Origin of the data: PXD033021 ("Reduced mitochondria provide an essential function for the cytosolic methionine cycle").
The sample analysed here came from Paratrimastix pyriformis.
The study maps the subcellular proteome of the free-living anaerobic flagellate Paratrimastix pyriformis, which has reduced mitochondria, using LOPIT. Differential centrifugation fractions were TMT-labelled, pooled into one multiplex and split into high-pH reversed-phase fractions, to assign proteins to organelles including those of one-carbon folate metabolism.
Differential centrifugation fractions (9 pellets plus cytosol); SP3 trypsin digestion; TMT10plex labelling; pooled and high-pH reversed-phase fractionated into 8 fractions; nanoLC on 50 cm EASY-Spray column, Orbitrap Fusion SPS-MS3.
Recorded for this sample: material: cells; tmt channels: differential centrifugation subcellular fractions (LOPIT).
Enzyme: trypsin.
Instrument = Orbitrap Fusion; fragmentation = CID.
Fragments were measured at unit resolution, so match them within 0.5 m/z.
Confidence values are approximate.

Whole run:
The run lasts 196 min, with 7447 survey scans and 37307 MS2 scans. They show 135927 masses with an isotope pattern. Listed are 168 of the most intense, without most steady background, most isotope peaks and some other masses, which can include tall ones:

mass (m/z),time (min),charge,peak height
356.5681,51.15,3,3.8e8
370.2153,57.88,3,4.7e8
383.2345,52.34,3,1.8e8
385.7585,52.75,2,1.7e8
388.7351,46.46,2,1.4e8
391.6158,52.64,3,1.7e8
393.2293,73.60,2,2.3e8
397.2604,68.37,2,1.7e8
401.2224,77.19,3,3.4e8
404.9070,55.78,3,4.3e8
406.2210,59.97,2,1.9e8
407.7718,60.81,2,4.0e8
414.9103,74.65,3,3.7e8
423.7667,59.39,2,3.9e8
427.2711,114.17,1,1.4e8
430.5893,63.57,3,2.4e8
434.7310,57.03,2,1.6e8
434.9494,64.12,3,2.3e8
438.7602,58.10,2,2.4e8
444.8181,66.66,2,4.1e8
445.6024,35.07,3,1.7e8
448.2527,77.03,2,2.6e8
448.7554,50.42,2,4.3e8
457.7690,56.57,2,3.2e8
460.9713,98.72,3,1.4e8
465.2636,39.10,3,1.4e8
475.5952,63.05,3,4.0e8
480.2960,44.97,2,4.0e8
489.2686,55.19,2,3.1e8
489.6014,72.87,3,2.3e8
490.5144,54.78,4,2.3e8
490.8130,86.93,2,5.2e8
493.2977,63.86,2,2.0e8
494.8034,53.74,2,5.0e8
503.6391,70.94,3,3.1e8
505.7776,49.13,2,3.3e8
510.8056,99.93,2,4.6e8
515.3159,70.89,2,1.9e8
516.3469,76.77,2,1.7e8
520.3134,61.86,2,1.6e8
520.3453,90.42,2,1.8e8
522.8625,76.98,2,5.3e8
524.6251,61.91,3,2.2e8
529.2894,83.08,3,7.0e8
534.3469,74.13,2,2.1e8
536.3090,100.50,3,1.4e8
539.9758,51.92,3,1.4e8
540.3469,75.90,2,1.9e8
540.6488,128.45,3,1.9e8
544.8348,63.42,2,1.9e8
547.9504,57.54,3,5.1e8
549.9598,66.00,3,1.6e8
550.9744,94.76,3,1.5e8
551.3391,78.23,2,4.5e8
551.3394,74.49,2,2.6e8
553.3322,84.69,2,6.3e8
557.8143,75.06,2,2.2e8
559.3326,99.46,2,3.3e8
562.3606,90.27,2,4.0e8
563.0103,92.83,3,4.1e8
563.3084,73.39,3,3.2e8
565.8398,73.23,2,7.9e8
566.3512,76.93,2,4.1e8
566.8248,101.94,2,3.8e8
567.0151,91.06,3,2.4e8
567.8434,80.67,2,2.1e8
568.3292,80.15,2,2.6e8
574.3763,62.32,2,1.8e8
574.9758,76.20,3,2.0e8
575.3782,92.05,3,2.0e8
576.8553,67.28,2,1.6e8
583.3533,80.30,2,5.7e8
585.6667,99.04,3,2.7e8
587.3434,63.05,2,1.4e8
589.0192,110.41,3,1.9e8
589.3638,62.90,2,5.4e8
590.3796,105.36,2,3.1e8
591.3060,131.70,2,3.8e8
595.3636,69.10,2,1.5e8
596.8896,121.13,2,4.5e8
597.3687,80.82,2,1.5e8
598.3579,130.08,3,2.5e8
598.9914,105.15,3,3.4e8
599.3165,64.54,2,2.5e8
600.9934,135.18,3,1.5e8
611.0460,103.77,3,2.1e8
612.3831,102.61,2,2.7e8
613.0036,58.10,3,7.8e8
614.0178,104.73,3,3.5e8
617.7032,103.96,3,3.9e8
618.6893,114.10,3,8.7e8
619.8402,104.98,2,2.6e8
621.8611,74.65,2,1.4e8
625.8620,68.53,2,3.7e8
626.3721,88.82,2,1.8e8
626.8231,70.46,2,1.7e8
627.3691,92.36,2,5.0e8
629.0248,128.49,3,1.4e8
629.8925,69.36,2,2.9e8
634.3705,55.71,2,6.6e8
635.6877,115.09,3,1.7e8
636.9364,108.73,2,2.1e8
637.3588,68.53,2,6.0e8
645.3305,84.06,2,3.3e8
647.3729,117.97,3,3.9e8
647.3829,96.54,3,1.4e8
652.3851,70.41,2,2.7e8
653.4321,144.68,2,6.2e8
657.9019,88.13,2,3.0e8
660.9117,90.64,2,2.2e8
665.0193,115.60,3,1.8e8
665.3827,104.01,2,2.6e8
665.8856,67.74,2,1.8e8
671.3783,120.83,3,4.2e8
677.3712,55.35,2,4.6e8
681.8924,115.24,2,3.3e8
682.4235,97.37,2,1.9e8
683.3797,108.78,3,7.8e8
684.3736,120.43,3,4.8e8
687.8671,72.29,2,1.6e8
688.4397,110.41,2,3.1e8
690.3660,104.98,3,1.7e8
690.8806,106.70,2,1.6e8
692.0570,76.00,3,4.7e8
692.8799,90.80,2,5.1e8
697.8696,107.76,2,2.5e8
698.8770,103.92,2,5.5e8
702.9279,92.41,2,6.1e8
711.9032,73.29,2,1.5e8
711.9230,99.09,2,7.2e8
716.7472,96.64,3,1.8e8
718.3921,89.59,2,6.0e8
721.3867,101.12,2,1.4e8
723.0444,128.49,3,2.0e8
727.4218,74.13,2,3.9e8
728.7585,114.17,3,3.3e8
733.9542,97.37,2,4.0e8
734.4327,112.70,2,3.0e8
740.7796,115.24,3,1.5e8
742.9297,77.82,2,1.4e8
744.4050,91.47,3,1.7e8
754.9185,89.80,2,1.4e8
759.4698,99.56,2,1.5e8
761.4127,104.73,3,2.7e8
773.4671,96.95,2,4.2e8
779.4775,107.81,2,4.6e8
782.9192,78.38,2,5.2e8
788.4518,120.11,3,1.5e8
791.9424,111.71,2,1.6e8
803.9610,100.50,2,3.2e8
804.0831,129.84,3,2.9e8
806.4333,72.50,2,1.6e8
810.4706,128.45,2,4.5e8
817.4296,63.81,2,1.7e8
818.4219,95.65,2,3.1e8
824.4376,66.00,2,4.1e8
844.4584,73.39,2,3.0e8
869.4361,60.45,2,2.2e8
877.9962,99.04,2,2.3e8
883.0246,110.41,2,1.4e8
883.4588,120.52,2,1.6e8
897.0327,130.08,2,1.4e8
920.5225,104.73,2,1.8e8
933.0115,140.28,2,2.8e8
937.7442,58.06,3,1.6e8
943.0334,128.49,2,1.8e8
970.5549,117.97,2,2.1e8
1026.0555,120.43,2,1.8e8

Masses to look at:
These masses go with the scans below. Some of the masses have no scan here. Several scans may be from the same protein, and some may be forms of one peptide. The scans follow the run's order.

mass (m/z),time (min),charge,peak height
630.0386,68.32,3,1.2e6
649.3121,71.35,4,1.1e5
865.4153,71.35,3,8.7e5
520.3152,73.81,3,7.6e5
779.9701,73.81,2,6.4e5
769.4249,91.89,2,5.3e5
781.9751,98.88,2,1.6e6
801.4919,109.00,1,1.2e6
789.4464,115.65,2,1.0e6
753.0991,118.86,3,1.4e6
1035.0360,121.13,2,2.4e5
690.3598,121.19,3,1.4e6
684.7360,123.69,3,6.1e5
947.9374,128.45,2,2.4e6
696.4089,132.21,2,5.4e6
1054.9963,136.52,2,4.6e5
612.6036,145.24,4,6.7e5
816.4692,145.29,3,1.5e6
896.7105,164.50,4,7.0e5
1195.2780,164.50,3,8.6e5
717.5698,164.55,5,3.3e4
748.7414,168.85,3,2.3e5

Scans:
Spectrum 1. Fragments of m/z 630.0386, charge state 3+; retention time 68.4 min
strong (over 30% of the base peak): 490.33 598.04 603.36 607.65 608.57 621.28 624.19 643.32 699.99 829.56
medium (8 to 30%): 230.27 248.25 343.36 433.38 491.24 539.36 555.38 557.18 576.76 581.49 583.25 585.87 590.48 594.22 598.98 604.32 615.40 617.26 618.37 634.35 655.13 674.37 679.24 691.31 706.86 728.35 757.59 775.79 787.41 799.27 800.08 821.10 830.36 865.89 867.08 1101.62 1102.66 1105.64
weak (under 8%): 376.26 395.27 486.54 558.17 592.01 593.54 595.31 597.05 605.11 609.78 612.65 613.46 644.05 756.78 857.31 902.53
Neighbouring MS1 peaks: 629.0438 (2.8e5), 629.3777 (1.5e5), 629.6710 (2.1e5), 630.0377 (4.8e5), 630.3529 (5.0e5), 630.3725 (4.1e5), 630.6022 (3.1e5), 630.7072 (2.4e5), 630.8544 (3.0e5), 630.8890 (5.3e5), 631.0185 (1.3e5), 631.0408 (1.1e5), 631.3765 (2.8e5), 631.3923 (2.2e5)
What each peak is:
376.26 y1
433.38 y2
490.33 y3
603.36 y4
674.37 y5
343.36 b4^2
557.18 b8^2
607.65 b9^2
643.32 b10^2
699.99 b11^2
728.35 b12^2
756.78 b13^2
593.54 y10-18^2
539.36 b3-17
634.35 b10-18^2
624.19 precursor-18^3
491.24 y3 iso1
604.32 y4 iso1
Top hit: [+229.1629]-RVAESLNNTAIGGK[+229.1629]
Confidence: high, 95%
Source protein: Pre-rrna-processing protein esf2 (PAPYR_1375, A0ABQ8UST1)

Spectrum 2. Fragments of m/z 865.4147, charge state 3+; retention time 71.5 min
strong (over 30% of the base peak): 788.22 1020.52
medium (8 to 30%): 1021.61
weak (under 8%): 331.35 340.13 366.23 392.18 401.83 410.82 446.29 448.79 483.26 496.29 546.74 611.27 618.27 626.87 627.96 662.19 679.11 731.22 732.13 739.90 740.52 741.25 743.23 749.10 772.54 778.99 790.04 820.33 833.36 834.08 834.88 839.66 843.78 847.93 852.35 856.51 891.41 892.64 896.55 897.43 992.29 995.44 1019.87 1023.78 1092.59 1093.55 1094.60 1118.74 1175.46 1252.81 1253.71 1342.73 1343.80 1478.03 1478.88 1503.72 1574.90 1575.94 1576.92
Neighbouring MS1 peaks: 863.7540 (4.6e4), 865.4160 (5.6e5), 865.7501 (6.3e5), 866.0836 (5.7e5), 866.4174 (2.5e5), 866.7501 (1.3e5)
What each peak is:
496.29 y4
740.52 y6
896.55 y8
1092.59 y10
546.74 y10^2
1252.81 y11
626.87 y11^2
1574.90 y15
788.22 y15^2
820.33 b7
891.41 b8
1020.52 b9
778.99 y15-18^2
897.43 y8 iso1
1021.61 b9 iso1
1093.55 y10 iso1
1253.71 y11 iso1
Top hit: [+229.1629]-SGC[+57.0215]GASAAEPPGAC[+57.0215]PVGVEDHIAR
Confidence: very high, 99%
Source protein: D-serine dehydratase (PAPYR_1304, A0ABQ8UX33)

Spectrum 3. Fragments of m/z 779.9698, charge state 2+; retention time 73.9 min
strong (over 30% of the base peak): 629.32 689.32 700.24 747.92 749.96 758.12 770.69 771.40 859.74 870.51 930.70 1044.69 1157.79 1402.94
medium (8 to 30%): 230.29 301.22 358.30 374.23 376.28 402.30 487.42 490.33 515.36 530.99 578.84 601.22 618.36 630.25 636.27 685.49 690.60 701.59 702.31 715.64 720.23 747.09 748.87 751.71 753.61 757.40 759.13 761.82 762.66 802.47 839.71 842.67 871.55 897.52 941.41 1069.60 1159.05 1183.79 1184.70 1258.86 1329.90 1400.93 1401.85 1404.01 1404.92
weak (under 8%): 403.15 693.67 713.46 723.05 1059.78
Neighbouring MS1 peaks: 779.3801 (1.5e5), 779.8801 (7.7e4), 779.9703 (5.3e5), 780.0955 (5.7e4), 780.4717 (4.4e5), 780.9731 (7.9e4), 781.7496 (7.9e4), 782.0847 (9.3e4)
What each peak is:
376.28 y1
490.33 y2
618.36 y3
689.32 y4
802.47 y5
859.74 y6
930.70 y7
1044.69 y8
1157.79 y9
1258.86 y10
301.22 b1
402.30 b2
515.36 b3
629.32 b4
700.24 b5
757.40 b6
870.51 b7
941.41 b8
1069.60 b9
1183.79 b10
358.30 y1-18
374.23 a2
487.42 a3
771.40 precursor-18^2
630.25 b4 iso1
871.55 b7 iso1
1184.70 b10 iso1
Top hit: [+229.1629]-ATINAGIAQNK[+229.1629]
Confidence: very high, 99%
Source protein: Uncharacterized protein (PAPYR_10927, A0ABQ8UAN0)

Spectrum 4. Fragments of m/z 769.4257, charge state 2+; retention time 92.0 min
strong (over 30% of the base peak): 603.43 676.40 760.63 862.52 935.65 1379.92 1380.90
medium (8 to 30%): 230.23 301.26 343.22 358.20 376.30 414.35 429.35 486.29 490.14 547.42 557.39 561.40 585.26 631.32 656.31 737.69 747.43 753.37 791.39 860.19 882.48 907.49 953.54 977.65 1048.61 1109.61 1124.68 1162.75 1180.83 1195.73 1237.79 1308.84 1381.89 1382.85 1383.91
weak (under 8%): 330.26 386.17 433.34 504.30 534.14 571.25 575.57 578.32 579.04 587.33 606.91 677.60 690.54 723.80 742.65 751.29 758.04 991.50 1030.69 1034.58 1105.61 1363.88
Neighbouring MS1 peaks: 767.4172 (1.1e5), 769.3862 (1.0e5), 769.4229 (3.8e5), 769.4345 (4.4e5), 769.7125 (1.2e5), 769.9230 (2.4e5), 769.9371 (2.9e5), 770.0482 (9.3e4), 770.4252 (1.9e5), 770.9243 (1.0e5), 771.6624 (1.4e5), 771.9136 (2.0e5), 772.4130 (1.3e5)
What each peak is:
376.30 y1
433.34 y2
631.32 y4
791.39 y5
862.52 y6
991.50 y7
1048.61 y8
1195.73 y9
343.22 b1
547.42 b3
676.40 b4
747.43 b5
907.49 b6
1105.61 b8
1162.75 b9
358.20 y1-18
1030.69 y8-18
760.63 precursor-18^2
677.60 b4 iso1
Top hit: [+229.1629]-LFGEAC[+57.0215]PTGK[+229.1629]
Confidence: very high, 99%
Source protein: D-serine dehydratase (PAPYR_1304, A0ABQ8UX33)

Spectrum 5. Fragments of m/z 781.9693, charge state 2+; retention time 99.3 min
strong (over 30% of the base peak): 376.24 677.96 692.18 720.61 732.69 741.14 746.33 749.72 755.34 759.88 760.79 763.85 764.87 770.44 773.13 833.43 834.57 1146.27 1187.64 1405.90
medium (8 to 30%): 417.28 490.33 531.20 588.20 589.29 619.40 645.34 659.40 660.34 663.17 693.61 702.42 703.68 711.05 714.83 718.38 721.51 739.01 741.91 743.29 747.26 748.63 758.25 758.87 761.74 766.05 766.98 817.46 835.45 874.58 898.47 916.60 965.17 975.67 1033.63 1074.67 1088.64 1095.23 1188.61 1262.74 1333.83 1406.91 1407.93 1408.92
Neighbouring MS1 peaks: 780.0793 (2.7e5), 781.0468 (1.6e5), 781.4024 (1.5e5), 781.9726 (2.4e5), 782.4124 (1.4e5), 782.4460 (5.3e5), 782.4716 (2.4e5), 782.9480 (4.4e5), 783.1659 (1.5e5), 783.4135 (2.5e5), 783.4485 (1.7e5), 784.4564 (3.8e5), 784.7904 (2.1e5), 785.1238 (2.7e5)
What each peak is:
376.24 y1
817.46 y6
975.67 y8
1262.74 y10
588.20 b3
1088.64 b9
1187.64 b10
718.38 a5
645.34 b4 or y4
746.33 b5 or y5
773.13 precursor-18^2
1188.61 b10 iso1
Top hit: [+229.1629]-ATWGTATGLVK[+229.1629]
Confidence: high, 90%
Source protein: FAD-dependent oxidoreductase (PAPYR_235, A0ABQ8UV78)

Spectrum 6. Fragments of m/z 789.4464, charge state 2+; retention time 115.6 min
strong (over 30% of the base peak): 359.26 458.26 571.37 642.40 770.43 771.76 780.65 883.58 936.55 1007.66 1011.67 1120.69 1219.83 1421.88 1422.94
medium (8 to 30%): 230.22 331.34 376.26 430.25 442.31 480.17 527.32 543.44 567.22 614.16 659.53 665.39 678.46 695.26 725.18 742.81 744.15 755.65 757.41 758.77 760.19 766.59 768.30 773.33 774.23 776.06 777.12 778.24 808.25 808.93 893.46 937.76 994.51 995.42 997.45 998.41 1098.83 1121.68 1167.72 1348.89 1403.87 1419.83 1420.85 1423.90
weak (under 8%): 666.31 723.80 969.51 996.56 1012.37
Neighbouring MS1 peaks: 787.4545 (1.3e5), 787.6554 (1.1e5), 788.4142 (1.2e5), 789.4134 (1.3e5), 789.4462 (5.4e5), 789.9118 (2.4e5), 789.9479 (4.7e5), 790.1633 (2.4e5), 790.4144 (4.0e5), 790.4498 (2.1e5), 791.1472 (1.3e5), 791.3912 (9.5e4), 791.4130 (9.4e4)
What each peak is:
480.17 y4
567.22 y5
695.26 y6
936.55 y8
1007.66 y9
1120.69 y10
1219.83 y11
359.26 b1
458.26 b2
571.37 b3
642.40 b4
770.43 b5
883.58 b6
1011.67 b7
1403.87 b11
376.26 y3-17
1167.72 b9-18
331.34 a1
430.25 a2
543.44 a3
780.65 precursor-18^2
1121.68 y10 iso1
Top hit: [+229.1629]-EVLAQLQSSFAR
Confidence: very high, 99%
Source protein: Uncharacterized protein (PAPYR_10927, A0ABQ8UAN0)

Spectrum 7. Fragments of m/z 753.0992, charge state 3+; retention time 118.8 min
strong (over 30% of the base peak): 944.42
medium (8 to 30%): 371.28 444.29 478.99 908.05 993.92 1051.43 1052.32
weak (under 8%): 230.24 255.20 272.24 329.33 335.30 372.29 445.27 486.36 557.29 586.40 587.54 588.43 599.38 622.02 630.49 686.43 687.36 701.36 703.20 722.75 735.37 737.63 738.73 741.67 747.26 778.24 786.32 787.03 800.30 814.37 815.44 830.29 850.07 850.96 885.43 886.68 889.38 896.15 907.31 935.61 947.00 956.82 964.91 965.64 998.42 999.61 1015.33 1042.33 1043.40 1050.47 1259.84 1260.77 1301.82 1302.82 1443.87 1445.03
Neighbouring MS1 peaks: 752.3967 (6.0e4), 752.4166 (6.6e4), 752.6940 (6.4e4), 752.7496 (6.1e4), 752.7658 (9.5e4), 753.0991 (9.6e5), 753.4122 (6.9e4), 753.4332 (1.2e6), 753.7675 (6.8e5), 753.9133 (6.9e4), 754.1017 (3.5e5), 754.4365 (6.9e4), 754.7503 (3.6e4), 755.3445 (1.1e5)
What each peak is:
272.24 y2
371.28 y3
599.38 y5
478.99 y6^2
1259.84 y9
1443.87 y11
722.75 y11^2
850.96 y13^2
444.29 b2
557.29 b3
686.43 b4
814.37 b5
885.43 b6
1301.82 b10
830.29 b11^2
886.68 b12^2
944.42 b13^2
993.92 b14^2
1042.33 b15^2
372.29 y3 iso1
445.27 b2 iso1
1445.03 y11 iso1
Top hit: [+229.1629]-VDLEQALSTDK[+229.1629]LDVPR
Confidence: very high, 99%
Source protein: Transcription elongation factor S-II (PAPYR_1271, A0ABQ8UU87)

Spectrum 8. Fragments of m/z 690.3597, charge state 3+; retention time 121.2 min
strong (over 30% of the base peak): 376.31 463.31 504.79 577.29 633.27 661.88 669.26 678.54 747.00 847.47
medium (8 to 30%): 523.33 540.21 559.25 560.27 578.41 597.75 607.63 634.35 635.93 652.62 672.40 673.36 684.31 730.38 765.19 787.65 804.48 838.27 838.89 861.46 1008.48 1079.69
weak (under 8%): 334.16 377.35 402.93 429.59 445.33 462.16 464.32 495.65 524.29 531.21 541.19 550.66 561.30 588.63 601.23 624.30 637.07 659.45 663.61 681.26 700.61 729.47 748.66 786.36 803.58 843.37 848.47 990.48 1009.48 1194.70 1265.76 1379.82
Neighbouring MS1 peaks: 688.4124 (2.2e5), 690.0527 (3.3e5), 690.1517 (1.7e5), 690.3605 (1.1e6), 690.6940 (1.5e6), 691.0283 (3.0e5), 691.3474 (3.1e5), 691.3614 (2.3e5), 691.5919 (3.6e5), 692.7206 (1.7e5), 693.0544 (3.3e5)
What each peak is:
376.31 y1
463.31 y2
577.29 y3
804.48 y6
402.93 y6^2
601.23 b3
730.38 b4
861.46 b5
1008.48 b6
504.79 b6^2
540.21 b7^2
1194.70 b8
597.75 b8^2
633.27 b9^2
661.88 b10^2
747.00 b12^2
847.47 b14^2
445.33 y2-18
559.25 y3-18
560.27 y3-17
672.40 y4-18
729.47 y5-18
843.37 b5-18
624.30 b9-18^2
838.89 b14-18^2 or b14-17^2
684.31 precursor-18^3
377.35 y1 iso1
464.32 y2 iso1
561.30 y3-17 iso1
578.41 y3 iso1
1009.48 b6 iso1
Top hit: [+229.1629]-LEEEMFADAGGLNSK[+229.1629]
Confidence: very high, 99%
Source protein: Transcription elongation factor S-II (PAPYR_1271, A0ABQ8UU87)

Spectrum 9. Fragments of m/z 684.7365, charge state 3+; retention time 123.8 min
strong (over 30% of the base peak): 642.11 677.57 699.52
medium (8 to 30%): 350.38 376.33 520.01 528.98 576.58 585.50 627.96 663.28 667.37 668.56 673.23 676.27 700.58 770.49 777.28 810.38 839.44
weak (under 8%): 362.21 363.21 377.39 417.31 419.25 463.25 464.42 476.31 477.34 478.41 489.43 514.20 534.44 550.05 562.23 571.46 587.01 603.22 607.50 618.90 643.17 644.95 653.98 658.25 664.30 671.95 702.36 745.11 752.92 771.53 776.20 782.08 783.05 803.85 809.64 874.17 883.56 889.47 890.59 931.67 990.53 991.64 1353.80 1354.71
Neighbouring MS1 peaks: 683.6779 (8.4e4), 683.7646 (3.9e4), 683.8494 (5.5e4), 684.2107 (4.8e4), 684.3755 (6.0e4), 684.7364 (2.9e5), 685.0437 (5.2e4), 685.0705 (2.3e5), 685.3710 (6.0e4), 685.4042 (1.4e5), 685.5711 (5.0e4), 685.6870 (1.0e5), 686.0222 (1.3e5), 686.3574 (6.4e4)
What each peak is:
376.33 y1
489.43 y2
699.52 y4
350.38 y4^2
770.49 y5
883.56 y6
663.28 y10^2
528.98 b7^2
642.11 b9^2
1353.80 b10
677.57 b10^2
839.44 b13^2
520.01 b7-18^2
576.58 b8-18^2
362.21 a1
562.23 a3
585.50 b8^2 or y3-17
700.58 y4 iso1
771.53 y5 iso1
1354.71 b10 iso1
Top hit: [+229.1629]-C[+57.0215]AEHDLTLLAPLIK[+229.1629]
Confidence: high, 95%
Source protein: D-serine dehydratase (PAPYR_1304, A0ABQ8UX33)

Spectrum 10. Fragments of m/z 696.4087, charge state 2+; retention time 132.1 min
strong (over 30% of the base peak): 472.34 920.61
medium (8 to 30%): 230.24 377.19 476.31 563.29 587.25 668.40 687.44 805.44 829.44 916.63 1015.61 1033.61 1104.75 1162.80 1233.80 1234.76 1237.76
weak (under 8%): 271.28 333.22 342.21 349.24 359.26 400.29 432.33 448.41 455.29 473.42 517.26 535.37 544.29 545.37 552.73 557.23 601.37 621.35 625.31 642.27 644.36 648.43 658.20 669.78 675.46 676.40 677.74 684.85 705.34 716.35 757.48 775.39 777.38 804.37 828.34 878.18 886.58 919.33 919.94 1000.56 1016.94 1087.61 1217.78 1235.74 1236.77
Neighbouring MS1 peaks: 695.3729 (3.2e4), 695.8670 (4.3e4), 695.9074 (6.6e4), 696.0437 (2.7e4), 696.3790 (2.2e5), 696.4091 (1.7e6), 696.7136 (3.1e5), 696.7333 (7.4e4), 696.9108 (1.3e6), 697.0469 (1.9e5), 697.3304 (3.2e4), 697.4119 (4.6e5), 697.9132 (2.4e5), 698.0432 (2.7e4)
What each peak is:
359.26 y3
472.34 y4
587.25 y5
716.35 y6
829.44 y7
916.63 y8
1015.61 y9
377.19 b1
476.31 b2
563.29 b3
676.40 b4
805.44 b5
920.61 b6
1033.61 b7
1104.75 b8
1217.78 b9
342.21 y3-17
455.29 y4-17
349.24 a1
448.41 a2
535.37 a3
687.44 precursor-18^2
473.42 y4 iso1
Top hit: [+229.1629]-FVSIEDLALR
Confidence: very high, 99%
Source protein: DDRGK domain (PAPYR_3674, A0ABQ8UM71)

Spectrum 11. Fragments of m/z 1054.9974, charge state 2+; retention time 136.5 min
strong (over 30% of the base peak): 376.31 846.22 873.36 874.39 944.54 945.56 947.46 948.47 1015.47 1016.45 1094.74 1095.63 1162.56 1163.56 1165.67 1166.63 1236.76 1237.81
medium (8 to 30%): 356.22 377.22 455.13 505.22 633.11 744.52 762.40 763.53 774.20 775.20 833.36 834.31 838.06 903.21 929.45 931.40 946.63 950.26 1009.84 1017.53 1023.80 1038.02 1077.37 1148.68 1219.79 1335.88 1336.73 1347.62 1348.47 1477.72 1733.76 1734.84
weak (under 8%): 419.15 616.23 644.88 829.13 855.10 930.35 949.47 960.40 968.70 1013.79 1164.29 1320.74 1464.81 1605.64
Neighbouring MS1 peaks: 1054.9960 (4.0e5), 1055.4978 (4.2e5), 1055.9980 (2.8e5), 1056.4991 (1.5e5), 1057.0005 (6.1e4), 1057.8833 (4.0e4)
What each peak is:
376.31 y1
505.22 y2
762.40 y4
833.36 y5
947.46 y6
1094.74 y7
1165.67 y8
1236.76 y9
1335.88 y10
1464.81 y11
846.22 y13^2
903.21 y14^2
968.70 y15^2
419.15 b3
774.20 b6
873.36 b7
944.54 b8
1015.47 b9
1162.56 b10
1347.62 b12
1733.76 b15
616.23 y3-17
744.52 y4-18
929.45 y6-18
1148.68 y8-17
1219.79 y9-17
377.22 y1 iso1
834.31 y5 iso1
930.35 y6-18 iso1
945.56 b8 iso1
1016.45 b9 iso1
1095.63 y7 iso1
1163.56 b10 iso1
1237.81 y9 iso1
1348.47 b12 iso1
Top hit: [+42.0106]-MMNPEEVAAFNAEQEK[+229.1629]
Confidence: very high, 99%
Source protein: Pre-rrna-processing protein esf2 (PAPYR_1375, A0ABQ8UST1)

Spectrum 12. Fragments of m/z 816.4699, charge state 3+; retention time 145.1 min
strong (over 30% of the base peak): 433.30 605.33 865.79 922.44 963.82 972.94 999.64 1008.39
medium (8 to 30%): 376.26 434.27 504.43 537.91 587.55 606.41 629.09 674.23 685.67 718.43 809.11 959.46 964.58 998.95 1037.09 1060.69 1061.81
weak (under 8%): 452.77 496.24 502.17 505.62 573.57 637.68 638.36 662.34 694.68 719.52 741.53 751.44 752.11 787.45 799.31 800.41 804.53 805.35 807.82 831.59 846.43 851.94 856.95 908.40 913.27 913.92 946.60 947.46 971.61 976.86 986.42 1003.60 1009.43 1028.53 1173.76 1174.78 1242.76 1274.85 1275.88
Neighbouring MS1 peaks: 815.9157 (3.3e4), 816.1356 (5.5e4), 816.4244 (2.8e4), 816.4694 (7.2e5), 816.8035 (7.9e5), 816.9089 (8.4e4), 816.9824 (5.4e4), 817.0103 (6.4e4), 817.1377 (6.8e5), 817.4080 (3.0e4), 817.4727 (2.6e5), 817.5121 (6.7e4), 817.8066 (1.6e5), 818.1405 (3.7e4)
What each peak is:
376.26 y1
433.30 y2
504.43 y3
605.33 y4
718.43 y5
831.59 y6
946.60 y7
1060.69 y8
496.24 b2
805.35 b5
452.77 b6^2
1003.60 b7
537.91 b8^2
751.44 b12^2
809.11 b13^2
865.79 b14^2
922.44 b15^2
972.94 b16^2
1008.39 b17^2
787.45 b5-18
685.67 b11-18^2
963.82 b16-18^2
998.95 b17-18^2
662.34 a4
587.55 y9^2 or b9^2
629.09 y10-18^2 or b10-18^2
434.27 y2 iso1
505.62 y3 iso1
606.41 y4 iso1
719.52 y5 iso1
Top hit: [+229.1629]-EHPPDVVAVTLNDLLTAGK[+229.1629]
Confidence: very high, 99%
Source protein: DNA-directed RNA polymerase III subunit RPC6 (PAPYR_2943, A0ABQ8UQY9)

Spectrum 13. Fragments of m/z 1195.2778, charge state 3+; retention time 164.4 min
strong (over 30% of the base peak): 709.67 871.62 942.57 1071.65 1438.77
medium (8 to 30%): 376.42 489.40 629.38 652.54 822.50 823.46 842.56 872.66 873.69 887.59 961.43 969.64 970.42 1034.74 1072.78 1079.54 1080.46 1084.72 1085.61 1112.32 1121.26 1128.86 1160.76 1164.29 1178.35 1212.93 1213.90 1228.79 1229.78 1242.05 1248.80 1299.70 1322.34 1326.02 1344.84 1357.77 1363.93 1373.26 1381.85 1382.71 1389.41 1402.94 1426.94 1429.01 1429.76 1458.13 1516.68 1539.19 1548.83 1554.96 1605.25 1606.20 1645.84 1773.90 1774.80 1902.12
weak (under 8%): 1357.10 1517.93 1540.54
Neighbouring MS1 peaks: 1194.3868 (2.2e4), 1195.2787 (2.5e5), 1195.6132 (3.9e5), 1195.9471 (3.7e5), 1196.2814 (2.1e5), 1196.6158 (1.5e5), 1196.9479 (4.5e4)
What each peak is:
376.42 y1
489.40 y2
652.54 y3
709.67 y4
822.50 y5
969.64 y6
1084.72 y7
1426.94 y10
1554.96 y11
1034.74 y16^2
1178.35 y19^2
1228.79 y20^2
1357.10 y23^2
629.38 b4
871.62 b6
1071.65 b8
1229.78 b10
1344.84 b11
1516.68 b13
1645.84 b14
1773.90 b16
887.59 b16^2
1902.12 b17
1079.54 b19^2
1381.85 b24^2
1605.25 b28^2
942.57 b7 or b17-18^2
872.66 b6 iso1
1072.78 b8 iso1
1774.80 b16 iso1
Top hit: [+229.1629]-GTIQEIAEGTDGDEGAQQQTLQDFLGYLK[+229.1629]
Confidence: very high, 99%
Source protein: DDRGK domain (PAPYR_3674, A0ABQ8UM71)

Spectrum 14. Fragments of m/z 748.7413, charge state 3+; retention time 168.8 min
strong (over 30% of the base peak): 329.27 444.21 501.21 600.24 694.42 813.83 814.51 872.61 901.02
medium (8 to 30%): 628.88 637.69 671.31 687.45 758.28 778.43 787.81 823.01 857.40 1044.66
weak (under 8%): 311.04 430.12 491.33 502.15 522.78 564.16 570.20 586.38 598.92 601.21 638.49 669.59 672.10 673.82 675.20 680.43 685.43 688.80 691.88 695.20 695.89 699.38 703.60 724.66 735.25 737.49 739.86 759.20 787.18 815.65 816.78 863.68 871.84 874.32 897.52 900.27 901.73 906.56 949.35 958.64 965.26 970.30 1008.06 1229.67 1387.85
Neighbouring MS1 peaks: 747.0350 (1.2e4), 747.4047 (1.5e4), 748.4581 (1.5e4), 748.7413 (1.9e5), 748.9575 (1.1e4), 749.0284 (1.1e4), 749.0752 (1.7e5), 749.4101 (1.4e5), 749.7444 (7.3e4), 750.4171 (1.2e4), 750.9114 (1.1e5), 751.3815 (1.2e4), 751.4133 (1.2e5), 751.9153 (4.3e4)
What each peak is:
329.27 y3
444.21 y4
501.21 y5
600.24 y6
671.31 y7
758.28 y8
857.40 y9
586.38 b3
687.45 b4
897.52 b6
1044.66 b7
637.69 b9^2
1387.85 b10
694.42 b10^2
787.81 b12^2
823.01 b13^2
872.61 b14^2
901.02 b15^2
958.64 b16^2
628.88 b9-18^2
685.43 b10-18^2
778.43 b12-18^2
813.83 b13-18^2
502.15 y5 iso1
601.21 y6 iso1
759.20 y8 iso1
Top hit: [+229.1629]-ENLTPLFTELVSAVGDPGR
Confidence: very high, 99%
Source protein: FAD-dependent oxidoreductase (PAPYR_235, A0ABQ8UV78)

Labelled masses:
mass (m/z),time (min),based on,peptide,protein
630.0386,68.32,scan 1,[+229.1629]-RVAESLNNTAIGGK[+229.1629],Pre-rrna-processing protein esf2 (A0ABQ8UST1)
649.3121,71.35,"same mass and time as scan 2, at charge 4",[+229.1629]-SGC[+57.0215]GASAAEPPGAC[+57.0215]PVGVEDHIAR,D-serine dehydratase (A0ABQ8UX33)
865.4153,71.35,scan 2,[+229.1629]-SGC[+57.0215]GASAAEPPGAC[+57.0215]PVGVEDHIAR,D-serine dehydratase (A0ABQ8UX33)
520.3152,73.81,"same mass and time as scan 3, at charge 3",[+229.1629]-ATINAGIAQNK[+229.1629],Uncharacterized protein (A0ABQ8UAN0)
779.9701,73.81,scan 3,[+229.1629]-ATINAGIAQNK[+229.1629],Uncharacterized protein (A0ABQ8UAN0)
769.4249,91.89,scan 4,[+229.1629]-LFGEAC[+57.0215]PTGK[+229.1629],D-serine dehydratase (A0ABQ8UX33)
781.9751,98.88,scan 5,[+229.1629]-ATWGTATGLVK[+229.1629],FAD-dependent oxidoreductase (A0ABQ8UV78)
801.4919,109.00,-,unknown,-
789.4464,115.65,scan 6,[+229.1629]-EVLAQLQSSFAR,Uncharacterized protein (A0ABQ8UAN0)
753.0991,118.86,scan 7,[+229.1629]-VDLEQALSTDK[+229.1629]LDVPR,Transcription elongation factor S-II (A0ABQ8UU87)
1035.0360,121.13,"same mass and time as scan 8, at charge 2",[+229.1629]-LEEEMFADAGGLNSK[+229.1629],Transcription elongation factor S-II (A0ABQ8UU87)
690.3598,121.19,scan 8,[+229.1629]-LEEEMFADAGGLNSK[+229.1629],Transcription elongation factor S-II (A0ABQ8UU87)
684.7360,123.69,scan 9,[+229.1629]-C[+57.0215]AEHDLTLLAPLIK[+229.1629],D-serine dehydratase (A0ABQ8UX33)
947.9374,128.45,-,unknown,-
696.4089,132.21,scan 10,[+229.1629]-FVSIEDLALR,DDRGK domain (A0ABQ8UM71)
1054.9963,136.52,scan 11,[+42.0106]-MMNPEEVAAFNAEQEK[+229.1629],Pre-rrna-processing protein esf2 (A0ABQ8UST1)
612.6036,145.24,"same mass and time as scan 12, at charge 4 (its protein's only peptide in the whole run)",[+229.1629]-EHPPDVVAVTLNDLLTAGK[+229.1629],DNA-directed RNA polymerase III subunit RPC6 (A0ABQ8UQY9) (rests on one peptide)
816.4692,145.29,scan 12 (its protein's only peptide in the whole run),[+229.1629]-EHPPDVVAVTLNDLLTAGK[+229.1629],DNA-directed RNA polymerase III subunit RPC6 (A0ABQ8UQY9) (rests on one peptide)
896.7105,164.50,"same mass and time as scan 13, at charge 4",[+229.1629]-GTIQEIAEGTDGDEGAQQQTLQDFLGYLK[+229.1629],DDRGK domain (A0ABQ8UM71)
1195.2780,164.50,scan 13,[+229.1629]-GTIQEIAEGTDGDEGAQQQTLQDFLGYLK[+229.1629],DDRGK domain (A0ABQ8UM71)
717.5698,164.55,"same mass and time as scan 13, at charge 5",[+229.1629]-GTIQEIAEGTDGDEGAQQQTLQDFLGYLK[+229.1629],DDRGK domain (A0ABQ8UM71)
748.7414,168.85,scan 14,[+229.1629]-ENLTPLFTELVSAVGDPGR,FAD-dependent oxidoreductase (A0ABQ8UV78)

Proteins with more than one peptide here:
- Scans 1 and 11: 2 peptides of Pre-rrna-processing protein esf2 (PAPYR_1375, A0ABQ8UST1). These scans cover residues 1-16 and 86-99 of its 247 residues.
- Scans 2, 4 and 9: 3 peptides of D-serine dehydratase (PAPYR_1304, A0ABQ8UX33). These scans cover residues 6-19, 21-30 and 288-311 of its 452 residues.
- Scans 3 and 6: 2 peptides of Uncharacterized protein (PAPYR_10927, A0ABQ8UAN0). These scans cover residues 69-80 and 234-244 of its 521 residues.
- Scans 5 and 14: 2 peptides of FAD-dependent oxidoreductase (PAPYR_235, A0ABQ8UV78). These scans cover residues 146-164 and 438-448 of its 613 residues.
- Scans 7 and 8: 2 peptides of Transcription elongation factor S-II (PAPYR_1271, A0ABQ8UU87). These scans cover residues 11-26 and 184-198 of its 311 residues.
- Scans 10 and 13: 2 peptides of DDRGK domain (PAPYR_3674, A0ABQ8UM71). These scans cover residues 184-212 and 216-225 of its 313 residues.